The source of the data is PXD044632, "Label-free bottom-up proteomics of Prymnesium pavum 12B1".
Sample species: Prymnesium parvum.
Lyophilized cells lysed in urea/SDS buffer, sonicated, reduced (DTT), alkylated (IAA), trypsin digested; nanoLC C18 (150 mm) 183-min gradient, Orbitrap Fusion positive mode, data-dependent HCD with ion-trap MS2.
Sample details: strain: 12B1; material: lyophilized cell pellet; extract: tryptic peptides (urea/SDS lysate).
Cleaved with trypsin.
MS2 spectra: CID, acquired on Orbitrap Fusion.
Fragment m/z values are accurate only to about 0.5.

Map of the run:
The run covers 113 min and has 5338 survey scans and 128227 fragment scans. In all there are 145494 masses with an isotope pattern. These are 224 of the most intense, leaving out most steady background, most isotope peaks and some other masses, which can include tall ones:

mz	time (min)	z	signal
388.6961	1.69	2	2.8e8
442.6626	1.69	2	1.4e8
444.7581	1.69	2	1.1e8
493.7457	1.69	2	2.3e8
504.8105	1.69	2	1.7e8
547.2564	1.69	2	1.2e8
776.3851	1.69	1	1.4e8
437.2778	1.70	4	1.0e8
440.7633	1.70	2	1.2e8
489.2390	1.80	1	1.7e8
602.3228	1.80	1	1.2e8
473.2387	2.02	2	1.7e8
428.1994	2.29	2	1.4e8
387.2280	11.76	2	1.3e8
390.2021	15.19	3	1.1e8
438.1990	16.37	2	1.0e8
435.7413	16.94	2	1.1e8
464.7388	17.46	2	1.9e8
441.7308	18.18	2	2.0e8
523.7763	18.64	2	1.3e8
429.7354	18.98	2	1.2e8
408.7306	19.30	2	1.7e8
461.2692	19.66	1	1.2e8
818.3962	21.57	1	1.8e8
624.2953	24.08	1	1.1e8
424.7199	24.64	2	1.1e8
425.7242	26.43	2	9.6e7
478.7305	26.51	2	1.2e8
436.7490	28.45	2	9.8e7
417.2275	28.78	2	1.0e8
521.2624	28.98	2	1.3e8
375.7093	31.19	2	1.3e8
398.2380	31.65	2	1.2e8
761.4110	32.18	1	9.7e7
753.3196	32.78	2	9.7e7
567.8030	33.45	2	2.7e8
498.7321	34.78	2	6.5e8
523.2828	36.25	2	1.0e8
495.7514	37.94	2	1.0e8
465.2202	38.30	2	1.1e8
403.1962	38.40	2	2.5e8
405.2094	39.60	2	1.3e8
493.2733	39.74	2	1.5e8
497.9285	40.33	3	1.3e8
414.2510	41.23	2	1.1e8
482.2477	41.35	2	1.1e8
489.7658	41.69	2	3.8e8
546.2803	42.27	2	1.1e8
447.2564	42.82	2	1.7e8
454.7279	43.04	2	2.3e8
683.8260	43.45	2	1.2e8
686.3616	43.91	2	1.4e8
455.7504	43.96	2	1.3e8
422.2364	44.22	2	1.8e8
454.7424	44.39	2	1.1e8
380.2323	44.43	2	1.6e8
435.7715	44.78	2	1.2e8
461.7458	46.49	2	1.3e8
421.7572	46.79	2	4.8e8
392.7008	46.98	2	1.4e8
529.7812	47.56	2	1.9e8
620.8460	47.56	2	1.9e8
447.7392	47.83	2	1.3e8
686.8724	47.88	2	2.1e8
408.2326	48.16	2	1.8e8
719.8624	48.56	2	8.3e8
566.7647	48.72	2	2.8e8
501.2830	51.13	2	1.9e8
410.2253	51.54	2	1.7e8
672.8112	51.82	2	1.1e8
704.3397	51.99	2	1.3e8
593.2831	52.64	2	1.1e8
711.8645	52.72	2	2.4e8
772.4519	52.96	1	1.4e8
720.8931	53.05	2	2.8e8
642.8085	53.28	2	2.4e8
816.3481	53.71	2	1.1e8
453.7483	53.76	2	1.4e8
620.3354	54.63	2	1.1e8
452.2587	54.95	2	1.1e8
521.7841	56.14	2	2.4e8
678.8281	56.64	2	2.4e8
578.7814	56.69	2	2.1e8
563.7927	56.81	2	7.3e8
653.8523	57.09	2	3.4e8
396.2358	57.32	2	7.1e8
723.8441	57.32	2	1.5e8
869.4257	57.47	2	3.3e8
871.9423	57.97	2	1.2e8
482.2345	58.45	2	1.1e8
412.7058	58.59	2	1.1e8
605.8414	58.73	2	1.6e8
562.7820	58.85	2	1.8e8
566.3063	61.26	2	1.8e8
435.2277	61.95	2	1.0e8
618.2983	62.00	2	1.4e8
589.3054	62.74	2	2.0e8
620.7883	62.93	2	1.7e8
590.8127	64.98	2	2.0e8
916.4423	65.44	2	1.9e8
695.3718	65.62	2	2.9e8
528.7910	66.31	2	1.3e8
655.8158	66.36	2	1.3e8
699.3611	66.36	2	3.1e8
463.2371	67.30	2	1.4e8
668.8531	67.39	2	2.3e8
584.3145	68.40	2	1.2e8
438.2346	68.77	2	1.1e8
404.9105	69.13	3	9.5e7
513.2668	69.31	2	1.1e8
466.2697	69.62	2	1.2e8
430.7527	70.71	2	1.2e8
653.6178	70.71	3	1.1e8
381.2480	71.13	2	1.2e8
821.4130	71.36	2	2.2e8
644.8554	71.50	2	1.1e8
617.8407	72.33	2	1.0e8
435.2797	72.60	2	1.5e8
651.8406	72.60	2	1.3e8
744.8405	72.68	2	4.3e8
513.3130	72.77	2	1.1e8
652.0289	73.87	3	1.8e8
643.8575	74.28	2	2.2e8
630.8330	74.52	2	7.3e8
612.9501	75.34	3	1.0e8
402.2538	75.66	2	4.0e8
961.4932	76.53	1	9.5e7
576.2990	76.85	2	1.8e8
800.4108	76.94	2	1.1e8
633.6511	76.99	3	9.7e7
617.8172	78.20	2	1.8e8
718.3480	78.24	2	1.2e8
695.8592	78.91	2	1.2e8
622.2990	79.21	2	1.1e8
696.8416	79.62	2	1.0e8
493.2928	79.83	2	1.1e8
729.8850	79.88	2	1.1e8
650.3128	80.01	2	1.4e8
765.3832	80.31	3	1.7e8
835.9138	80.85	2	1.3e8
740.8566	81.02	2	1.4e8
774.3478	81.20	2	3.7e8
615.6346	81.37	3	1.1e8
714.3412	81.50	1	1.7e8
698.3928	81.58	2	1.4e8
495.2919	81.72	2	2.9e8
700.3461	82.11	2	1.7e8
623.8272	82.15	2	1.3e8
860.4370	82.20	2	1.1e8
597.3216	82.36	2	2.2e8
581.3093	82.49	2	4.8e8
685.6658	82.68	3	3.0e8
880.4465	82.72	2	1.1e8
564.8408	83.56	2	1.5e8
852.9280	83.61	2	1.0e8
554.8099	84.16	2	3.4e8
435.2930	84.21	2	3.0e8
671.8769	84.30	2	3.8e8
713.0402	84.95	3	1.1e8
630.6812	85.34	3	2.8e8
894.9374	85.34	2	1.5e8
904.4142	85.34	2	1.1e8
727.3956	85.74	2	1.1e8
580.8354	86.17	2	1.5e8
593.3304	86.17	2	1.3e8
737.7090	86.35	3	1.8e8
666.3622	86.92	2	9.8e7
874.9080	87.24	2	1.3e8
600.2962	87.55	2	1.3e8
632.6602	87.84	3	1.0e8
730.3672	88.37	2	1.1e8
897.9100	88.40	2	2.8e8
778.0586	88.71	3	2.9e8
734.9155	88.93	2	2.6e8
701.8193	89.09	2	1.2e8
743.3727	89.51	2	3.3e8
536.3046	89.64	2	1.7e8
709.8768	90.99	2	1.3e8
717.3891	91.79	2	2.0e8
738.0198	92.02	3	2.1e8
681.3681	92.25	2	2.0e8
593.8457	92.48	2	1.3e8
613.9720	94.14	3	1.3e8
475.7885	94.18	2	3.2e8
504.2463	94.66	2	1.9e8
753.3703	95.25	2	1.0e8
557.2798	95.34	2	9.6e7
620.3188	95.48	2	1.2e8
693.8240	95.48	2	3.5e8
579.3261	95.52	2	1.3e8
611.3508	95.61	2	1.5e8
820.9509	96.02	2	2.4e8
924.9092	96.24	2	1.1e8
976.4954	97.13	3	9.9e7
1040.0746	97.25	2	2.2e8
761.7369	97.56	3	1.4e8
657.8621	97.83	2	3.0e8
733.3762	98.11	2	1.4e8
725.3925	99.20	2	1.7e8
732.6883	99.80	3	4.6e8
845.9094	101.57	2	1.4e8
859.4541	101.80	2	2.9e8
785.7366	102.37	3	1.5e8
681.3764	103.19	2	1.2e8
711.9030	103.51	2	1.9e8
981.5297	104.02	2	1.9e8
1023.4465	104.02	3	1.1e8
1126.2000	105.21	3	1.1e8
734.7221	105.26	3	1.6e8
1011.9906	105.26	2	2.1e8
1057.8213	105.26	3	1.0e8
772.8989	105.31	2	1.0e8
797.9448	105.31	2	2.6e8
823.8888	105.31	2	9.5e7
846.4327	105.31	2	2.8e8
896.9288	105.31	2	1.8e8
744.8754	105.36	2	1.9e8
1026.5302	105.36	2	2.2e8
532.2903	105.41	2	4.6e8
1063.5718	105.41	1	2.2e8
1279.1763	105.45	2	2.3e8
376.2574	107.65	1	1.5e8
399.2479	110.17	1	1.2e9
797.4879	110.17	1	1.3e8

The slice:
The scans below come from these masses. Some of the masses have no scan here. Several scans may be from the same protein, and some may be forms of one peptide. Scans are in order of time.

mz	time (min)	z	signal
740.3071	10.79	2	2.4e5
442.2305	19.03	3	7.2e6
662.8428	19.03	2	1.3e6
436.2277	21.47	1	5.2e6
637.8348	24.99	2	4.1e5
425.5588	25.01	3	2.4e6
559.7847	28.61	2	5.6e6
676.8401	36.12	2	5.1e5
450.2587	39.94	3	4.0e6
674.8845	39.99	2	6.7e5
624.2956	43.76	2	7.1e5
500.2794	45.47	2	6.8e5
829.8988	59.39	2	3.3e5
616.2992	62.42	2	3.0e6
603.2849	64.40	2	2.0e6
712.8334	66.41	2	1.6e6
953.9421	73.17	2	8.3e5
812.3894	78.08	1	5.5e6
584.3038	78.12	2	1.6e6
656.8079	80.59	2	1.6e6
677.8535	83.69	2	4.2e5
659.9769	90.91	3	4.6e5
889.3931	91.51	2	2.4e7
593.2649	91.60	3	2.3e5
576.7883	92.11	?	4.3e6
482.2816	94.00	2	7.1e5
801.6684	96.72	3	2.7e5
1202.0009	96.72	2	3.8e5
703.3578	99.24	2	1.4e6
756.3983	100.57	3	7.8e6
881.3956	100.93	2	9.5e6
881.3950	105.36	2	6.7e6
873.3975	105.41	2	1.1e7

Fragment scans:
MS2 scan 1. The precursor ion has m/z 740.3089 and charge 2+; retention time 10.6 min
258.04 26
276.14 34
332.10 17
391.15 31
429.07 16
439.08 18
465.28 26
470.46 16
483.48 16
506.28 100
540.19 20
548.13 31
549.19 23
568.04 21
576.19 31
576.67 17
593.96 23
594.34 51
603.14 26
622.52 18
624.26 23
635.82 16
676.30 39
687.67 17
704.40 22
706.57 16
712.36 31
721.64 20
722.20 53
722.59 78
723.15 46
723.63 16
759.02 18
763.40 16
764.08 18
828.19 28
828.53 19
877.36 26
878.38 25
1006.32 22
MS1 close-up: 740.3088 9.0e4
Ranked matches:
1. ESEQENEQTTER, probability 90%
Labelled peaks: 506.28 y4, 763.40 y6, 877.36 y7, 439.08 y7 2+, 1006.32 y8, 568.04 y9 2+, 603.14 b5, 828.19 b7-H2O

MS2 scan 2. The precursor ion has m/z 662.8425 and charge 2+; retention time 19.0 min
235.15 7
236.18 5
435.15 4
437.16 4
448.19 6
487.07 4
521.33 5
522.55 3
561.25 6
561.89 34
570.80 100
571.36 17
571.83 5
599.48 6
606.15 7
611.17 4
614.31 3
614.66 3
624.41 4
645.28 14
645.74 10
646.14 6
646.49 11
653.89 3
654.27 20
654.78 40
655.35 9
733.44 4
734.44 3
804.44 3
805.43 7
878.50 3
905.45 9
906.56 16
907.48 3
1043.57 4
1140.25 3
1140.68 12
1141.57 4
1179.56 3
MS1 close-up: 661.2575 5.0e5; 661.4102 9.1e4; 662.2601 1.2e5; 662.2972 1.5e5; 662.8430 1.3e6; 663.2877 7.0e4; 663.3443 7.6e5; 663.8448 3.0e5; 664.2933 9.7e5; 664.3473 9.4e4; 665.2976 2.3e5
Ranked matches:
1. NAPHTASVVTAEK, probability 99%
Labelled peaks: 448.19 y4, 733.44 y7, 804.44 y8, 905.45 y9, 570.80 y11 2+, 521.33 b5, 653.89 precursor-H2O 2+, 654.78 precursor-NH3 2+

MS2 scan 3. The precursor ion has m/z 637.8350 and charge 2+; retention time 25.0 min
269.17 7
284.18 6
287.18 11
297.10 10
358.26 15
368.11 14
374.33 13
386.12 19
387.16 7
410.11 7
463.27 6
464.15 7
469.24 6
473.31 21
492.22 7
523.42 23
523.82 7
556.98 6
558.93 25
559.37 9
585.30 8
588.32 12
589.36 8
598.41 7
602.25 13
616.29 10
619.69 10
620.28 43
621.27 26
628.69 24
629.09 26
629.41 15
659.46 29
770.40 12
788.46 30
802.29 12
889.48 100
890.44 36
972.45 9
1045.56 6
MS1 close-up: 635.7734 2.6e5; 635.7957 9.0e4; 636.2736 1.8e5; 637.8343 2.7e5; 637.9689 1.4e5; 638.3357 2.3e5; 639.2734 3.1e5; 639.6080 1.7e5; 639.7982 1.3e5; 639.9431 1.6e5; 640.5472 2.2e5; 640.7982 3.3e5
Ranked matches:
1. ASAGVTEADVAKR, probability 99%
Labelled peaks: 374.33 y3, 473.31 y4, 588.32 y5, 659.46 y6, 788.46 y7, 889.48 y8, 1045.56 y10, 523.42 y10 2+, 558.93 y11 2+, 602.25 y12 2+, 287.18 b4, 386.12 b5, 616.29 b7, 802.29 b9, 972.45 b11, 770.40 y7-H2O, 269.17 b4-H2O, 368.11 b5-H2O, 469.24 b6-H2O, 598.41 b7-H2O, 358.26 a5, 629.09 precursor-H2O 2+, 890.44 y8 isotope

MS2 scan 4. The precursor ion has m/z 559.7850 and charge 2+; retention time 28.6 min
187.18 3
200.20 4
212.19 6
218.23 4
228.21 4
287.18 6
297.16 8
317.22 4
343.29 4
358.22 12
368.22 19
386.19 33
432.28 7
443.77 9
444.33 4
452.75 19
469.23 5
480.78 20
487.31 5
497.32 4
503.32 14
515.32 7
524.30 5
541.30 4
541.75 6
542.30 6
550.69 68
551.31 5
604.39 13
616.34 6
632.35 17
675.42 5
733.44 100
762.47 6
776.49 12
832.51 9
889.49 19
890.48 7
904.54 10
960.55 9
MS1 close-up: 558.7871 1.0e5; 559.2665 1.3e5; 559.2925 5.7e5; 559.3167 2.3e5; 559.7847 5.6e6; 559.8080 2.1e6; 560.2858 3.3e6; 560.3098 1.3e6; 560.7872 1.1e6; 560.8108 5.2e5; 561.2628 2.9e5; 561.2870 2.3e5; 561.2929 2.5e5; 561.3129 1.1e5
Against scan 3, the neutral mass is about 156.10 Da lighter. Shared peaks include that scan's b4, b5 and b7. Shifted by that mass: that scan's y3 to 218.23 (y2 here), y4 to 317.22 (y3 here), y5 to 432.28 (y4 here), y6 to 503.32 (y5 here), y7 to 632.35 (y6 here).
Ranked matches:
1. ASAGVTEADVAK, probability 99%
Labelled peaks: 218.23 y2, 317.22 y3, 432.28 y4, 503.32 y5, 632.35 y6, 733.44 y7, 832.51 y8, 889.49 y9, 960.55 y10, 480.78 y10 2+, 524.30 y11 2+, 287.18 b4, 386.19 b5, 487.31 b6, 616.34 b7, 200.20 y2-H2O, 515.32 y11-H2O 2+, 212.19 b3-H2O, 368.22 b5-H2O, 469.23 b6-H2O, 358.22 a5, 550.69 precursor-H2O 2+, 890.48 y9 isotope

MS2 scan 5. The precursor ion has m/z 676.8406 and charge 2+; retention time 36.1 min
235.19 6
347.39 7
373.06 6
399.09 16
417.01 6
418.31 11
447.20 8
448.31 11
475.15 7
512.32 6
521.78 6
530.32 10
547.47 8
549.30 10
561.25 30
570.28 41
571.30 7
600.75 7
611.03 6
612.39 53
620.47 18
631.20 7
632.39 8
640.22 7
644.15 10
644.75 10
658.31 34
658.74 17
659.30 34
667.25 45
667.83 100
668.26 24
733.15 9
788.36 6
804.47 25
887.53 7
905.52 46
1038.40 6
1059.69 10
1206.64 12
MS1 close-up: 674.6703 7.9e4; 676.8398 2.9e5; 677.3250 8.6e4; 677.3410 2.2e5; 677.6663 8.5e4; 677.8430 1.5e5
Against scan 2, the neutral mass is about 28.00 Da heavier. Shared peaks include scan 2's y8 and y9. Shifted by that mass: scan 2's b5 to 549.30.
Ranked matches:
1. (fo)-NAPHTASVVTAEK, probability 85%
Labelled peaks: 347.39 y3, 547.47 y5, 804.47 y8, 905.52 y9, 521.78 y10 2+, 570.28 y11 2+, 549.30 b5, 620.47 b6, 1206.64 b12, 530.32 y5-NH3, 788.36 b8-H2O, 1059.69 b11-H2O, 448.31 y4 or b4, 667.83 precursor-H2O 2+

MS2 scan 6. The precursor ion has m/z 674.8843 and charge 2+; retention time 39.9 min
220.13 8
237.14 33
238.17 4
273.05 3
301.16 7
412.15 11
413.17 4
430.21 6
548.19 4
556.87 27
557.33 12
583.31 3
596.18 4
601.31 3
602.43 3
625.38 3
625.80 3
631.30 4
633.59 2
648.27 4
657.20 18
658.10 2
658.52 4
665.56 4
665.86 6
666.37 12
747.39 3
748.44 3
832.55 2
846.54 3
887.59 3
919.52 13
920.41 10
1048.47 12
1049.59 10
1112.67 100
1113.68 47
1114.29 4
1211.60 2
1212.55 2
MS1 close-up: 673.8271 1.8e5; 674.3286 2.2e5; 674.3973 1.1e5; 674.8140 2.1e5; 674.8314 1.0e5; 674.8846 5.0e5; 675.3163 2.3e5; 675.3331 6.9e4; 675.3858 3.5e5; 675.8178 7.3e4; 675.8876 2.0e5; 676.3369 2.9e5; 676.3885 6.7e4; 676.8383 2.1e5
Ranked matches:
1. VHPQTLAVVQTR, probability 90%
Labelled peaks: 602.43 y5, 887.59 y8, 1112.67 y10, 556.87 y10 2+, 625.38 y11 2+, 237.14 b2, 747.39 b7, 846.54 b8, 220.13 b2-NH3, 658.52 b6-H2O, 665.86 precursor-H2O 2+, 1113.68 y10 isotope

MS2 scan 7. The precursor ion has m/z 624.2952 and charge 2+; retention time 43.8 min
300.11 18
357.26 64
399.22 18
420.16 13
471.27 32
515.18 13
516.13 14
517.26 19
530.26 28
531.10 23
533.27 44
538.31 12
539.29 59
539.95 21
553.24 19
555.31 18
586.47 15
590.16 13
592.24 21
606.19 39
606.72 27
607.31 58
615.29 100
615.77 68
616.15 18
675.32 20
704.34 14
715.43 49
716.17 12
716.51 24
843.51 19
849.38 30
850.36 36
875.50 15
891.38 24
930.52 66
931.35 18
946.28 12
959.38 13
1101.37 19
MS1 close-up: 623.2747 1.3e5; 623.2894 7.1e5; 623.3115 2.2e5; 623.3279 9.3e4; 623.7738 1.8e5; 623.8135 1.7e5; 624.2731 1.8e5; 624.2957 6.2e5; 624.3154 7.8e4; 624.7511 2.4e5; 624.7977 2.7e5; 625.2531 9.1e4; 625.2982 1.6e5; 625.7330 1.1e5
Ranked matches:
1. GLM(ox)SQEDNPLK, probability 99%
Labelled peaks: 357.26 y3, 471.27 y4, 586.47 y5, 715.43 y6, 843.51 y7, 930.52 y8, 539.29 y9 2+, 533.27 b5, 891.38 b8, 1101.37 b10, 300.11 b3-H2O, 515.18 b5-H2O, 615.29 precursor-H2O 2+, 931.35 y8 isotope

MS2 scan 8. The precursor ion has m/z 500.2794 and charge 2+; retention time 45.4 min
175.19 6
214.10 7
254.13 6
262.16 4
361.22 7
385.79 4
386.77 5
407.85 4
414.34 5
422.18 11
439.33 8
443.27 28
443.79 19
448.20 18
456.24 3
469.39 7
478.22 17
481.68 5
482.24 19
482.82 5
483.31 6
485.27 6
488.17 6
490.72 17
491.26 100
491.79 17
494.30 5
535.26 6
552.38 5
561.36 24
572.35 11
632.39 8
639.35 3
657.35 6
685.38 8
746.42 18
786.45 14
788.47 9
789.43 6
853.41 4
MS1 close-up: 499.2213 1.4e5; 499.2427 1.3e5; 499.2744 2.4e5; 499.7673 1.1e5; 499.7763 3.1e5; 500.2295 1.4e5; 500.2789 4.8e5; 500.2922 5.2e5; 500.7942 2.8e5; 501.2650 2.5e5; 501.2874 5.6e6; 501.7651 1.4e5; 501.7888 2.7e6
Ranked matches:
1. GPVNALSVSR, probability 99%
Labelled peaks: 175.19 y1, 262.16 y2, 361.22 y3, 448.20 y4, 561.36 y5, 632.39 y6, 746.42 y7, 254.13 b3, 439.33 b5, 552.38 b6, 639.35 b7, 422.18 b5-NH3, 535.26 b6-NH3, 491.26 precursor-H2O 2+

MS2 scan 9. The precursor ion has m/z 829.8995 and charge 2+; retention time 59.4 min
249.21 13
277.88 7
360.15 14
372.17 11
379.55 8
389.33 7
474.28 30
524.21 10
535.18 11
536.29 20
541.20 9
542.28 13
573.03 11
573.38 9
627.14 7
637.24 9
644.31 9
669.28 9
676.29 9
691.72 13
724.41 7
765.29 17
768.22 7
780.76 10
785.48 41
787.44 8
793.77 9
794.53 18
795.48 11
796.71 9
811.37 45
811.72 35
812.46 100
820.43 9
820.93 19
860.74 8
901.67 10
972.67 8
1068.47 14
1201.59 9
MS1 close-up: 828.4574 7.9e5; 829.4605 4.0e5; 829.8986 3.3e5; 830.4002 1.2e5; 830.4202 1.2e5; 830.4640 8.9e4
Ranked matches:
1. EEAQQTAEQAVEVAR, probability 98%
Labelled peaks: 474.28 y4, 573.38 y5, 644.31 y6, 901.67 y8, 972.67 y9, 1201.59 y11, 765.29 y14 2+, 627.14 y6-NH3, 669.28 b6-H2O, 1068.47 b10-H2O, 820.93 precursor-H2O 2+

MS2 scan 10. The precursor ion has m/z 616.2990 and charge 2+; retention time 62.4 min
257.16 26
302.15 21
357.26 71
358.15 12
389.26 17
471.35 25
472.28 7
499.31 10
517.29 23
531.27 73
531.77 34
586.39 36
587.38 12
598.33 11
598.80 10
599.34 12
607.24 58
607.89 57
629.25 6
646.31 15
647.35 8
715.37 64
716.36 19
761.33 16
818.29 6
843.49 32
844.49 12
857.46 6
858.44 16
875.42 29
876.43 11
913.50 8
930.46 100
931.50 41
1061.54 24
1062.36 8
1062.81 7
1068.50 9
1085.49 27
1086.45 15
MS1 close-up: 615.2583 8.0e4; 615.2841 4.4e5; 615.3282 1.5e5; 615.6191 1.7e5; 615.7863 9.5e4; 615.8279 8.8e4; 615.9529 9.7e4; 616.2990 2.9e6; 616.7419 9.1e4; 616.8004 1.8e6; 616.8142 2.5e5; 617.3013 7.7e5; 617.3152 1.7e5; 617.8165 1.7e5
Relative to scan 7, this peptide measures about 15.99 Da lighter. Recurring here: scan 7's y3, y4, y5, y6, y7 and y8. Moved by the same mass, divided by the ion's charge: that scan's b5 to 517.29, b8 to 875.42, b10 to 1085.49, y9 2+ to 531.27.
Ranked matches:
1. GLMSQEDNPLK, probability 99%
Labelled peaks: 357.26 y3, 471.35 y4, 586.39 y5, 715.37 y6, 843.49 y7, 930.46 y8, 1061.54 y9, 531.27 y9 2+, 302.15 b3, 389.26 b4, 517.29 b5, 646.31 b6, 761.33 b7, 875.42 b8, 1085.49 b10, 913.50 y8-NH3, 499.31 b5-H2O, 629.25 b6-NH3, 857.46 b8-H2O, 858.44 b8-NH3, 1068.50 b10-NH3, 607.24 precursor-H2O 2+, 358.15 y3 isotope, 472.28 y4 isotope, 587.38 y5 isotope, 647.35 b6 isotope, 716.36 y6 isotope, 844.49 y7 isotope, 876.43 b8 isotope, 931.50 y8 isotope, 1062.36 y9 isotope, 1086.45 b10 isotope

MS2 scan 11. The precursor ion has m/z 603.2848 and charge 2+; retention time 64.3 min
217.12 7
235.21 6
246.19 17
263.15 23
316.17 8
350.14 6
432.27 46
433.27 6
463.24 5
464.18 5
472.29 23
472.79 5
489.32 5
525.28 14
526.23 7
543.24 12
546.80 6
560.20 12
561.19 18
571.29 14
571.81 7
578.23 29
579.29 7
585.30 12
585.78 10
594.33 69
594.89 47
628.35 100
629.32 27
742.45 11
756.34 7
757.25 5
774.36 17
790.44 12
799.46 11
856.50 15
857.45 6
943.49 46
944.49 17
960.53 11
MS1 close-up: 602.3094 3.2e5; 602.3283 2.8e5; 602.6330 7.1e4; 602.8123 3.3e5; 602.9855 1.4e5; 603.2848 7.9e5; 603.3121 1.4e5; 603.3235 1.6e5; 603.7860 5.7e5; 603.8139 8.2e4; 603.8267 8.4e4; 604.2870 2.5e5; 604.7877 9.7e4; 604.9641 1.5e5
Ranked matches:
1. FDSGGNPVWAR, probability 99%
Labelled peaks: 246.19 y2, 432.27 y3, 628.35 y5, 742.45 y6, 799.46 y7, 856.50 y8, 943.49 y9, 472.29 y9 2+, 263.15 b2, 350.14 b3, 464.18 b5, 578.23 b6, 774.36 b8, 960.53 b9, 463.24 y9-H2O 2+, 560.20 b6-H2O, 561.19 b6-NH3, 756.34 b8-H2O, 235.21 a2, 594.33 precursor-H2O 2+, 433.27 y3 isotope, 579.29 b6 isotope, 629.32 y5 isotope, 857.45 y8 isotope, 944.49 y9 isotope

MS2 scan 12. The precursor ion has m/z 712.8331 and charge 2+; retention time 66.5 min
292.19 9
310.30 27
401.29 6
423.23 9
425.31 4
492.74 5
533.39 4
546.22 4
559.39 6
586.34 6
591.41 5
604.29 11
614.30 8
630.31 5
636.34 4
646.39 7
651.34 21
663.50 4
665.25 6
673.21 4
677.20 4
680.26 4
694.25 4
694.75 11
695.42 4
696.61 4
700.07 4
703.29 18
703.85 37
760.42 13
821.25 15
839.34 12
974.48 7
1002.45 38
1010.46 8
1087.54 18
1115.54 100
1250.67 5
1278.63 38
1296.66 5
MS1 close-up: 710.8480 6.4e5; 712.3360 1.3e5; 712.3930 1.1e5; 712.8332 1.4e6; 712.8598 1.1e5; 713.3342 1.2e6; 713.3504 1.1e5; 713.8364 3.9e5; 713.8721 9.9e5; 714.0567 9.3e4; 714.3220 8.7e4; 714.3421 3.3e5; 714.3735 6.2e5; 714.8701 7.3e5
Ranked matches:
1. (fo)-RTESYSSYIYK, probability 80%
Labelled peaks: 310.30 y2, 423.23 y3, 586.34 y4, 760.42 y6, 1010.46 y8, 665.25 b5, 839.34 b7, 1002.45 b8, 1115.54 b9, 1278.63 b10, 292.19 y2-H2O, 821.25 b7-H2O, 974.48 a8, 1087.54 a9, 1250.67 a10, 703.85 precursor-H2O 2+

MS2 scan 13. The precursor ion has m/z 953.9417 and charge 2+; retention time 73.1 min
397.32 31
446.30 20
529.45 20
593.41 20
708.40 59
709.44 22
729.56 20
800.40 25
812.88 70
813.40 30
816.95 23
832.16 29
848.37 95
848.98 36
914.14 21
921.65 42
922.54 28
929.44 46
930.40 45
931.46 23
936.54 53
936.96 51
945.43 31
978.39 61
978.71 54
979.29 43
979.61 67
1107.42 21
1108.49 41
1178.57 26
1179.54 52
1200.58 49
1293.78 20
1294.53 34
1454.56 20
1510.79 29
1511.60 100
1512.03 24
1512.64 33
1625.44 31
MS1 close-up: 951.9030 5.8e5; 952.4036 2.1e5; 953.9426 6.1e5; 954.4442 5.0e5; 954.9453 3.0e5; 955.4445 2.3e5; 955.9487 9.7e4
Ranked matches:
1. IVAIGC(cam)DAEGNVDM(ox)ADLK, probability 99%
Labelled peaks: 446.30 y4, 593.41 y5, 708.40 y6, 921.65 y8, 978.39 y9, 1107.42 y10, 1178.57 y11, 1293.78 y12, 1510.79 y14, 397.32 b4, 729.56 b7, 800.40 b8, 929.44 b9, 945.43 precursor-H2O 2+, 709.44 y6 isotope, 922.54 y8 isotope

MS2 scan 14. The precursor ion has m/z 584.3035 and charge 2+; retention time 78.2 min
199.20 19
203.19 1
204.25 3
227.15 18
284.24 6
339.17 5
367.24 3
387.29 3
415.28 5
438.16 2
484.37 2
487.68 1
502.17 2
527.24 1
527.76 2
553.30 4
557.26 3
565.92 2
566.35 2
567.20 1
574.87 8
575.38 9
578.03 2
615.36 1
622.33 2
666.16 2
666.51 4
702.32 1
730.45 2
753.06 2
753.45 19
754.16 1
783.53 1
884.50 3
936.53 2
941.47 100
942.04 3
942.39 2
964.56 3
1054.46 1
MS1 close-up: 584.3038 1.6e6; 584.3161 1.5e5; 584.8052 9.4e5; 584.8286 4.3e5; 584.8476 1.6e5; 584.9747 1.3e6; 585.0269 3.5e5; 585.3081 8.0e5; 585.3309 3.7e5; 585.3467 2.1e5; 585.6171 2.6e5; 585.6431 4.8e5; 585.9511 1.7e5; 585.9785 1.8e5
Ranked matches:
1. IIGMSIDAYGK, probability 99%
Labelled peaks: 204.25 y2, 367.24 y3, 553.30 y5, 666.51 y6, 753.45 y7, 884.50 y8, 941.47 y9, 527.76 y10 2+, 227.15 b2, 284.24 b3, 415.28 b4, 502.17 b5, 615.36 b6, 730.45 b7, 964.56 b9, 199.20 a2, 387.29 a4, 575.38 precursor-H2O 2+

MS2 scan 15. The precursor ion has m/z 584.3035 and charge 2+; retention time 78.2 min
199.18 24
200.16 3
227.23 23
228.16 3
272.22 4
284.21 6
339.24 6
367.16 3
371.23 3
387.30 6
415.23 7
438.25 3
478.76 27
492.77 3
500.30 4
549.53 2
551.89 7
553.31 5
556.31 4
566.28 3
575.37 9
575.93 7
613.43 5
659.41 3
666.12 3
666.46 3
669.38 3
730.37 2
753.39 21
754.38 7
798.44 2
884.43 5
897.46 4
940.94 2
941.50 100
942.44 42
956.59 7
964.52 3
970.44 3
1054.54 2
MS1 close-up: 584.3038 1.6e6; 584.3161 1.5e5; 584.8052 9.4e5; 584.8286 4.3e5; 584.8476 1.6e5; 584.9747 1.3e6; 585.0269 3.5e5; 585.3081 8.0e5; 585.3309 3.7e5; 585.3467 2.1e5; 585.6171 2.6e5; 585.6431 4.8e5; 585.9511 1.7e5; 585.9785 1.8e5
The same precursor as scan 14 and at about the same time. Shared peaks include that scan's b7, b9, y3, y5, y6, y7, y8 and y9.
Ranked matches:
1. IIGMSIDAYGK, probability 99%
Labelled peaks: 367.16 y3, 438.25 y4, 553.31 y5, 666.46 y6, 753.39 y7, 884.43 y8, 941.50 y9, 1054.54 y10, 227.23 b2, 284.21 b3, 415.23 b4, 730.37 b7, 964.52 b9, 199.18 a2, 387.30 a4, 575.37 precursor-H2O 2+, 754.38 y7 isotope, 942.44 y9 isotope

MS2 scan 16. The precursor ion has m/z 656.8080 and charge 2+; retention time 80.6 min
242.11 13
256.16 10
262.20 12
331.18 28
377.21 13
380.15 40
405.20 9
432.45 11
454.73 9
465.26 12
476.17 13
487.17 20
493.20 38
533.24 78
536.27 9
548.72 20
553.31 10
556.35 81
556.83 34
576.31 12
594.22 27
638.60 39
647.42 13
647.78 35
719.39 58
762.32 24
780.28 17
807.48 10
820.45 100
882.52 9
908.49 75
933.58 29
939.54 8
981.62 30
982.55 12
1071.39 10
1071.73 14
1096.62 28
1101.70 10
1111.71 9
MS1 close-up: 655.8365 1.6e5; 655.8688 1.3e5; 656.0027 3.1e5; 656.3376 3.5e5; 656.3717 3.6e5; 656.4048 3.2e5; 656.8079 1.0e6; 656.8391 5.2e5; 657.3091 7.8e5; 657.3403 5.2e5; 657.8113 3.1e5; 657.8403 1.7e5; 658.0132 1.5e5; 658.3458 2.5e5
Ranked matches:
1. SEYITWGDVSR, probability 99%
Labelled peaks: 262.20 y2, 476.17 y4, 533.24 y5, 719.39 y6, 820.45 y7, 933.58 y8, 1096.62 y9, 548.72 y9 2+, 380.15 b3, 493.20 b4, 594.22 b5, 780.28 b6, 576.31 b5-H2O, 762.32 b6-H2O, 465.26 a4, 647.78 precursor-H2O 2+

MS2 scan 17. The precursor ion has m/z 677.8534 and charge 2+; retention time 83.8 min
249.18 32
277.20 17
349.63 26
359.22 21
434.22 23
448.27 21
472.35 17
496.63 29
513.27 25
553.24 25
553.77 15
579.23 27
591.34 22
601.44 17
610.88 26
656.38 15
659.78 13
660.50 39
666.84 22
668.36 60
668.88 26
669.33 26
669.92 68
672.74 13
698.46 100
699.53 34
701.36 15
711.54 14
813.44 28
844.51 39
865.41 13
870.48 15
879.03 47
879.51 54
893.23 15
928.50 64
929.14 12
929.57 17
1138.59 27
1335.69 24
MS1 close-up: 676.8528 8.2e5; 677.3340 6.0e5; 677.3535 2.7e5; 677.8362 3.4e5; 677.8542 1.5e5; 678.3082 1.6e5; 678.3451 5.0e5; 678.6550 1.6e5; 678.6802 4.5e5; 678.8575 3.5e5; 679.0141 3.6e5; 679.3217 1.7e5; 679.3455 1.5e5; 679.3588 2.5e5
Ranked matches: not identified

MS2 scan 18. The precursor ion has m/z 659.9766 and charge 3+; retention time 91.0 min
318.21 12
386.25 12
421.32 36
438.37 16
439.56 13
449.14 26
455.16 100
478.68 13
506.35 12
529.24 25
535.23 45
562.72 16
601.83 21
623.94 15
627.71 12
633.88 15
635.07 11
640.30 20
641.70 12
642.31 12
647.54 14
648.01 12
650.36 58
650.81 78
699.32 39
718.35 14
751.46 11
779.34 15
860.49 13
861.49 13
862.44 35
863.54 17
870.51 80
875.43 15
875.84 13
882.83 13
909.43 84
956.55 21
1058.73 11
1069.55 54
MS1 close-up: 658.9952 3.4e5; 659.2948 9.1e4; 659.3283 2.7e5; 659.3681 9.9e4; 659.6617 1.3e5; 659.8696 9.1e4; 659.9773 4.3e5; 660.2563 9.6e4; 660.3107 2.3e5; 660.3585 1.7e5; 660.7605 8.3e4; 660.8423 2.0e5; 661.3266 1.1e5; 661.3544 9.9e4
Ranked matches:
1. DISLVHC(cam)MIPLGSC(cam)TM(ox)K, probability 90%
Labelled peaks: 642.31 y5, 699.32 y6, 909.43 y8, 455.16 y8 2+, 875.43 y15 2+, 956.55 b8, 1069.55 b9, 535.23 b9 2+, 640.30 b11 2+

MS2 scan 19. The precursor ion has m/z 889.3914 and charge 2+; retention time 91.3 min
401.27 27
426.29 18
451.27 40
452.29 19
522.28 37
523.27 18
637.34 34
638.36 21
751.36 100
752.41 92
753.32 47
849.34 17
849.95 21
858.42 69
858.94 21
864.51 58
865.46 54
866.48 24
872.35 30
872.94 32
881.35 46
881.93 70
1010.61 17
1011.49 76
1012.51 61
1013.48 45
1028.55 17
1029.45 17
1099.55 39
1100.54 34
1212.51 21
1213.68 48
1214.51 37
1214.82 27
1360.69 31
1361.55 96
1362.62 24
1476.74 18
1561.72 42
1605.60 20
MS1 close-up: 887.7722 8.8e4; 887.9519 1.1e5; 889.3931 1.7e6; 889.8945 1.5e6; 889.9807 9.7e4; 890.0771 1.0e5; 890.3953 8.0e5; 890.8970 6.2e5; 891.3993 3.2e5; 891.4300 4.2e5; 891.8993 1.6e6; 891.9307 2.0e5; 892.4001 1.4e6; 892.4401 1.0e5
Ranked matches:
1. AM(ox)SIM(ox)NSFINDAFER, probability 99%
Labelled peaks: 451.27 y3, 522.28 y4, 637.34 y5, 751.36 y6, 864.51 y7, 1011.49 y8, 1212.51 y10, 401.27 b4-H2O, 1010.61 b9-NH3, 1012.51 y8 isotope

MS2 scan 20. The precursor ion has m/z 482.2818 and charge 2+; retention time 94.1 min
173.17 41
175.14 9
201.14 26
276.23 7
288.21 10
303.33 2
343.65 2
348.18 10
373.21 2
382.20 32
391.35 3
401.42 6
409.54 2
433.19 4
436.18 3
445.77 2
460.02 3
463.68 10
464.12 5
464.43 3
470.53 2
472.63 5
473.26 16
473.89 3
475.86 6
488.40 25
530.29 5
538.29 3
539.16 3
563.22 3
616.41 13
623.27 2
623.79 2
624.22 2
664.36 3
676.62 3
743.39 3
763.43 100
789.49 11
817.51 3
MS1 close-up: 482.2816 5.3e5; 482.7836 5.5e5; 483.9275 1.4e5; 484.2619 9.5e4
Ranked matches:
1. SIFQSLLR, probability 99%
Labelled peaks: 175.14 y1, 288.21 y2, 401.42 y3, 488.40 y4, 616.41 y5, 763.43 y6, 382.20 y6 2+, 201.14 b2, 348.18 b3, 563.22 b5, 789.49 b7, 173.17 a2, 473.26 precursor-H2O 2+

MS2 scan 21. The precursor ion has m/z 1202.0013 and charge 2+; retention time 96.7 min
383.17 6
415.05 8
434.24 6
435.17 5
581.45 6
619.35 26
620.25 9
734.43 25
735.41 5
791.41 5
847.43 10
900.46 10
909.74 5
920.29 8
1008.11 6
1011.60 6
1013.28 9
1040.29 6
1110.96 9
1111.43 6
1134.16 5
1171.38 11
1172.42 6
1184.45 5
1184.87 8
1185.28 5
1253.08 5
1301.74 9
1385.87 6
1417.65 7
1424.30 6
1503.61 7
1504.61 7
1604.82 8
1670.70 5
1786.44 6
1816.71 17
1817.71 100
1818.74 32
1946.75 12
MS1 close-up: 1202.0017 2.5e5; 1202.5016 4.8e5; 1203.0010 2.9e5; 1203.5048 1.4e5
Ranked matches:
1. LAWSEPDTSDMC(cam)YIDGQC(cam)VR, probability 90%
Labelled peaks: 434.24 y3, 619.35 y5, 734.43 y6, 847.43 y7, 1301.74 y10, 1503.61 y12, 1604.82 y13, 1816.71 y15, 900.46 b8, 1008.11 y17-H2O 2+, 620.25 y5 isotope, 735.41 y6 isotope, 1504.61 y12 isotope

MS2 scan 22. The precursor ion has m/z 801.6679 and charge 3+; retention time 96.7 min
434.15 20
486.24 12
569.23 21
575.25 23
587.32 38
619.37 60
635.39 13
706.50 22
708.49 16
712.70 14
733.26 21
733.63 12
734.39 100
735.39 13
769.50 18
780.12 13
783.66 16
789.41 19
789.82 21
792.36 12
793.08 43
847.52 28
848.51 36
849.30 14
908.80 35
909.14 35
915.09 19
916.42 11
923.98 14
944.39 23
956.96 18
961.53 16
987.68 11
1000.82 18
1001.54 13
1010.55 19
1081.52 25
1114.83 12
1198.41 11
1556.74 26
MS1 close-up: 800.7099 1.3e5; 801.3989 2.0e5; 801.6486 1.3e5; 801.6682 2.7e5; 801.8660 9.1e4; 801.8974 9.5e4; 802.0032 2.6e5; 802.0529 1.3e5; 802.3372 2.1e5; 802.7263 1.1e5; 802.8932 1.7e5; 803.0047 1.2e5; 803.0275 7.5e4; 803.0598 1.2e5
Same neutral mass as scan 21, in a different charge state and at about the same time. Recurring here: scan 21's y3, y5, y6 and y7.
Ranked matches:
1. LAWSEPDTSDMC(cam)YIDGQC(cam)VR, probability 90%
Labelled peaks: 434.15 y3, 619.37 y5, 734.39 y6, 847.52 y7, 1010.55 y8, 908.80 y15 2+, 587.32 b5, 1556.74 b13, 1114.83 b19 2+, 735.39 y6 isotope

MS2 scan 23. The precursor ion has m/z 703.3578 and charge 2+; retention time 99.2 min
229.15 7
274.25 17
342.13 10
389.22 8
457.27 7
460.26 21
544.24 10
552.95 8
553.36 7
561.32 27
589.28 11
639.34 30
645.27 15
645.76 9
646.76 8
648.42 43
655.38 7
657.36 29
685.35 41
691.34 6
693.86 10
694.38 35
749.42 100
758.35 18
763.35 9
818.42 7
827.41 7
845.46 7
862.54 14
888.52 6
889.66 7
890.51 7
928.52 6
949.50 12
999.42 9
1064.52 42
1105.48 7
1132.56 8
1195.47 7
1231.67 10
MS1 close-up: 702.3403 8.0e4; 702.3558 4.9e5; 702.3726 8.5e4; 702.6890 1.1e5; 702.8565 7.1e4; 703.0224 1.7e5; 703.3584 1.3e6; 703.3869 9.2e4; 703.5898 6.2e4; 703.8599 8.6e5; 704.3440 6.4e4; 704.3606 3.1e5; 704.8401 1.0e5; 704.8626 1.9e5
Ranked matches:
1. DLIDSITSTADVR, probability 99%
Labelled peaks: 274.25 y2, 389.22 y3, 460.26 y4, 561.32 y5, 648.42 y6, 749.42 y7, 862.54 y8, 949.50 y9, 1064.52 y10, 589.28 y11 2+, 645.76 y12 2+, 229.15 b2, 342.13 b3, 457.27 b4, 544.24 b5, 657.36 b6, 758.35 b7, 1132.56 b11, 1231.67 b12, 639.34 b6-H2O, 827.41 b8-H2O, 928.52 b9-H2O, 999.42 b10-H2O, 694.38 precursor-H2O 2+

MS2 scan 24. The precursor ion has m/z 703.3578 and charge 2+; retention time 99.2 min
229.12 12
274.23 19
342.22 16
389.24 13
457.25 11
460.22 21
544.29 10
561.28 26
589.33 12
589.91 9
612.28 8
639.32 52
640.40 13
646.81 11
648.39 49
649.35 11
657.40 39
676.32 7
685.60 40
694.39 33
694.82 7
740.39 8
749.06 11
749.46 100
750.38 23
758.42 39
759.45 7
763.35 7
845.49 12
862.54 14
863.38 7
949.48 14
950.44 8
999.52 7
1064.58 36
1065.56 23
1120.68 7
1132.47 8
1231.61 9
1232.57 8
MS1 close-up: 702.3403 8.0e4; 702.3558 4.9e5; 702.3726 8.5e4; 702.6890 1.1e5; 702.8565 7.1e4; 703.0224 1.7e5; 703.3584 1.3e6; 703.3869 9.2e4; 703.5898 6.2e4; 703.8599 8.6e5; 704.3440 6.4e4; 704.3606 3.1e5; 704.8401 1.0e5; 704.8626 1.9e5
The same precursor as scan 23 and at about the same time. Recurring here: that scan's y4, y5, y6, y7, y8, y9, y10 and y11 2+.
Ranked matches:
1. DLIDSITSTADVR, probability 99%
Labelled peaks: 274.23 y2, 389.24 y3, 460.22 y4, 561.28 y5, 648.39 y6, 749.46 y7, 862.54 y8, 949.48 y9, 1064.58 y10, 589.33 y11 2+, 229.12 b2, 342.22 b3, 457.25 b4, 544.29 b5, 657.40 b6, 758.42 b7, 845.49 b8, 1132.47 b11, 1231.61 b12, 639.32 b6-H2O, 740.39 b7-H2O, 999.52 b10-H2O, 694.39 precursor-H2O 2+, 640.40 b6-H2O isotope, 649.35 y6 isotope, 750.38 y7 isotope, 759.45 b7 isotope, 863.38 y8 isotope, 950.44 y9 isotope, 1065.56 y10 isotope, 1232.57 b12 isotope

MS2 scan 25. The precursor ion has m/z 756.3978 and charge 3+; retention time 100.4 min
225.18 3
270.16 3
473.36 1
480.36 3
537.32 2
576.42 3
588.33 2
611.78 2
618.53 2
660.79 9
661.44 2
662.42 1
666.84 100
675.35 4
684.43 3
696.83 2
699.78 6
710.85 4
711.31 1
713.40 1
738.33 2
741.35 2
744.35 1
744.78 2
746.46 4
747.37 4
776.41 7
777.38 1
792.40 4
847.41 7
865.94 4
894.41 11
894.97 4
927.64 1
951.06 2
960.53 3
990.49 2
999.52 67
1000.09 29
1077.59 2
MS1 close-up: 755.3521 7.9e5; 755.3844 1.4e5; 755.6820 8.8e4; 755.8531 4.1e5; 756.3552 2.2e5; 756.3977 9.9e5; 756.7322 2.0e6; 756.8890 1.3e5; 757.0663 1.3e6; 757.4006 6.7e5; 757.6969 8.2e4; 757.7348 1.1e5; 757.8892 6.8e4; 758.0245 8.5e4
Ranked matches:
1. LGVPLGFGGPHAGFLATSDNLAR, probability 99%
Labelled peaks: 588.33 y5, 675.35 y6, 776.41 y7, 847.41 y8, 960.53 y9, 792.40 y16 2+, 865.94 y17 2+, 894.41 y18 2+, 951.06 y19 2+, 999.52 y20 2+, 666.84 y20 3+, 1077.59 y22 2+, 270.16 b3, 480.36 b5, 537.32 b6, 684.43 b7, 710.85 b15 2+, 746.46 b16 2+, 660.79 y20-H2O 3+, 777.38 y7 isotope

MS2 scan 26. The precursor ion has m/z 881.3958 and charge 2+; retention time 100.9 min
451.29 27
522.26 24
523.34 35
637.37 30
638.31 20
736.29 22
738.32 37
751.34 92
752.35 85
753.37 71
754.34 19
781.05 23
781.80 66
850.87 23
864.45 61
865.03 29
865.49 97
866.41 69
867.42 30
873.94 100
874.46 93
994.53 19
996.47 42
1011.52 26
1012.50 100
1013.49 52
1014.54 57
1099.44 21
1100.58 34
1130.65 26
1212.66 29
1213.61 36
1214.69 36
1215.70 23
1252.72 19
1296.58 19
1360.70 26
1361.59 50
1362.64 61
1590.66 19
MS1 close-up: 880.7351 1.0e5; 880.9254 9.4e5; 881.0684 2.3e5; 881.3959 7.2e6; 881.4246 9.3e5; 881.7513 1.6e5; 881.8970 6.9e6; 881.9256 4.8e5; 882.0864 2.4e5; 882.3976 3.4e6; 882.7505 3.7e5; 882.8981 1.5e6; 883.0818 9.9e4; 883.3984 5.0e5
Against scan 19, this peptide measures about 15.99 Da lighter. Recurring here: that scan's y3, y4, y5, y7 and y10.
Ranked matches:
1. AMSIM(ox)NSFINDAFER, probability 55%
2. AM(ox)SIMNSFINDAFER, probability 35%
Localization is not certain.
Labelled peaks (top candidate): 451.29 y3, 522.26 y4, 637.37 y5, 864.45 y7, 1212.66 y10, 751.34 y6 or b7, 994.53 y8-NH3 or b9-NH3, 1011.52 y8 or b9

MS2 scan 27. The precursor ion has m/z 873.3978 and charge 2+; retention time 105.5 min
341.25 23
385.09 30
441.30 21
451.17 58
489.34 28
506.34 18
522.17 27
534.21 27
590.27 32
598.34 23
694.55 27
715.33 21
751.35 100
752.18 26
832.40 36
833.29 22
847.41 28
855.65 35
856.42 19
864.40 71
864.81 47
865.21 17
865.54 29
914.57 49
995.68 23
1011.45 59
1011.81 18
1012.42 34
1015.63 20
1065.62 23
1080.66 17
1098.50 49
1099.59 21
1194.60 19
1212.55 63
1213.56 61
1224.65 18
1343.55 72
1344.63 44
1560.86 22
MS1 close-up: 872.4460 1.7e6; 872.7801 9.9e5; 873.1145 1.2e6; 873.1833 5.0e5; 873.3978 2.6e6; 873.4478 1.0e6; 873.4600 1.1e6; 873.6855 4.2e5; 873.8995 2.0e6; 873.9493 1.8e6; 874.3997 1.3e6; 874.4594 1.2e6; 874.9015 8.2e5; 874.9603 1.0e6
Relative to scan 19, the neutral mass is about 31.99 Da lighter. Shared peaks include that scan's y3, y4, y6, y8 and y10.
Ranked matches:
1. AMSIMNSFINDAFER, probability 99%
Labelled peaks: 451.17 y3, 522.17 y4, 751.35 y6, 1011.45 y8, 1098.50 y9, 1212.55 y10, 1343.55 y11, 534.21 b5, 1224.65 b11, 847.41 y7-NH3, 1194.60 y10-H2O, 385.09 b4-H2O, 506.34 y8 2+ or a5, 864.81 precursor-H2O 2+, 752.18 y6 isotope, 1099.59 y9 isotope, 1213.56 y10 isotope, 1344.63 y11 isotope

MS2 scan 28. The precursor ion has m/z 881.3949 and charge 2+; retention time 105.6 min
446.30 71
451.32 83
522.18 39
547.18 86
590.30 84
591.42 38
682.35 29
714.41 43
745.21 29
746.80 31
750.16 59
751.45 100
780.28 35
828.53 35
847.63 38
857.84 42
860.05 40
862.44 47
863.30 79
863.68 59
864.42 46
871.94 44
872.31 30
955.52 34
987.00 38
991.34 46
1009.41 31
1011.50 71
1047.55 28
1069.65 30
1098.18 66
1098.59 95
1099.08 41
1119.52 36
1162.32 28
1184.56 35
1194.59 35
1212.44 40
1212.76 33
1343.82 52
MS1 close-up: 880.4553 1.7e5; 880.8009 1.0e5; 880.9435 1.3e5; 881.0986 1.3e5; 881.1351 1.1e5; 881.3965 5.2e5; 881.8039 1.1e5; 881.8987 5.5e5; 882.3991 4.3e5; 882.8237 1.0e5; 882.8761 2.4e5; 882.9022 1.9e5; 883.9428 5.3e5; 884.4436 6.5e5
Compared with scan 19, this peptide measures about 15.99 Da lighter. The peaks in common include scan 19's y3, y4, y6, y7, y8 and y10.
Ranked matches:
1. AM(ox)SIMNSFINDAFER, probability 50%
2. AMSIM(ox)NSFINDAFER, probability 45%
Localization is not certain.
Labelled peaks (top candidate): 451.32 y3, 522.18 y4, 751.45 y6, 864.42 y7, 1011.50 y8, 1098.59 y9, 1212.44 y10, 1343.82 y11, 872.31 precursor-H2O 2+

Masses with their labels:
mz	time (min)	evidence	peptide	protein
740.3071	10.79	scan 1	ESEQENEQTTER	Cullin-4 (A0AB34J3N1)
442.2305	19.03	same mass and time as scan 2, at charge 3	NAPHTASVVTAEK	Glycine cleavage system P protein (A0AB34I7M3)
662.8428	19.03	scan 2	NAPHTASVVTAEK	Glycine cleavage system P protein (A0AB34I7M3)
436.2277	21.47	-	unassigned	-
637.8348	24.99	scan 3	ASAGVTEADVAKR	Glycine cleavage system P protein (A0AB34I7M3)
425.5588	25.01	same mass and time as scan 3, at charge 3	ASAGVTEADVAKR	Glycine cleavage system P protein (A0AB34I7M3)
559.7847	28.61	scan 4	ASAGVTEADVAK	Glycine cleavage system P protein (A0AB34I7M3)
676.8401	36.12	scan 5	(fo)-NAPHTASVVTAEK	Glycine cleavage system P protein (A0AB34I7M3)
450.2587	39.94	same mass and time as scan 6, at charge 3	VHPQTLAVVQTR	Glycine cleavage system P protein (A0AB34I7M3)
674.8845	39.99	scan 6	VHPQTLAVVQTR	Glycine cleavage system P protein (A0AB34I7M3)
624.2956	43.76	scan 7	GLM(ox)SQEDNPLK	Glycine cleavage system P protein (A0AB34I7M3)
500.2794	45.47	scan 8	GPVNALSVSR	U3 small nucleolar RNA-interacting protein 2 (A0AB34IJN5)
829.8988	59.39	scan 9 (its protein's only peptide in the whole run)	EEAQQTAEQAVEVAR	Centrosomal protein of 162 kDa (A0AB34J870) (rests on one peptide)
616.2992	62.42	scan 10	GLMSQEDNPLK	Glycine cleavage system P protein (A0AB34I7M3)
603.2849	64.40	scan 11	FDSGGNPVWAR	Uncharacterized protein (A0AB34JRM8)
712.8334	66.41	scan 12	(fo)-RTESYSSYIYK (uncertain)	Histone H2B (A0AB34JQG1), if the peptide is right
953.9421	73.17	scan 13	IVAIGC(cam)DAEGNVDM(ox)ADLK	Glycine cleavage system P protein (A0AB34I7M3)
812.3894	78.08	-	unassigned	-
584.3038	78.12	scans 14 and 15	IIGMSIDAYGK	Glycine cleavage system P protein (A0AB34I7M3)
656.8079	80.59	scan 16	SEYITWGDVSR	Uncharacterized protein (A0AB34JRM8)
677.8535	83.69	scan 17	unassigned	-
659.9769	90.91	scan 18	DISLVHC(cam)MIPLGSC(cam)TM(ox)K	Glycine cleavage system P protein (A0AB34I7M3)
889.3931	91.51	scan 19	AM(ox)SIM(ox)NSFINDAFER	Histone H2B (A0AB34JQG1)
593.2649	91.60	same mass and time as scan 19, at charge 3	AM(ox)SIM(ox)NSFINDAFER	Histone H2B (A0AB34JQG1)
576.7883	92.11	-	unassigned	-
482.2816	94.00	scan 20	SIFQSLLR	Cullin-4 (A0AB34J3N1)
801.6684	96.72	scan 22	LAWSEPDTSDMC(cam)YIDGQC(cam)VR	Uncharacterized protein (A0AB34JRM8)
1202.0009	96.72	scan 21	LAWSEPDTSDMC(cam)YIDGQC(cam)VR	Uncharacterized protein (A0AB34JRM8)
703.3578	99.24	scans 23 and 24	DLIDSITSTADVR	Uncharacterized protein (A0AB34JLQ4)
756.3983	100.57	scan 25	LGVPLGFGGPHAGFLATSDNLAR	Glycine cleavage system P protein (A0AB34I7M3)
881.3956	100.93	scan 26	AMSIM(ox)NSFINDAFER (site uncertain)	Histone H2B (A0AB34JQG1)
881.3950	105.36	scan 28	AM(ox)SIMNSFINDAFER (site uncertain)	Histone H2B (A0AB34JQG1)
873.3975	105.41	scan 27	AMSIMNSFINDAFER	Histone H2B (A0AB34JQG1)

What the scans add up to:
- Scans 1 and 20: 2 peptides of Cullin-4 (AB1Y20_006268, A0AB34J3N1). These scans cover residues 191-198 and 654-665 of its 737 residues.
- Scans 2, 3, 4, 5, 6, 7, 10, 13, 14, 15, 18 and 25: 9 peptides of Glycine cleavage system P protein (AB1Y20_017002, A0AB34I7M3). These scans cover residues 190-201, 284-306, 312-322, 510-526, 630-647, 834-846 and 898-921 of its 980 residues.
- Scans 11, 16, 21 and 22: 3 peptides of Uncharacterized protein (AB1Y20_018509, A0AB34JRM8). These scans cover residues 318-328, 475-485 and 574-593 of its 772 residues.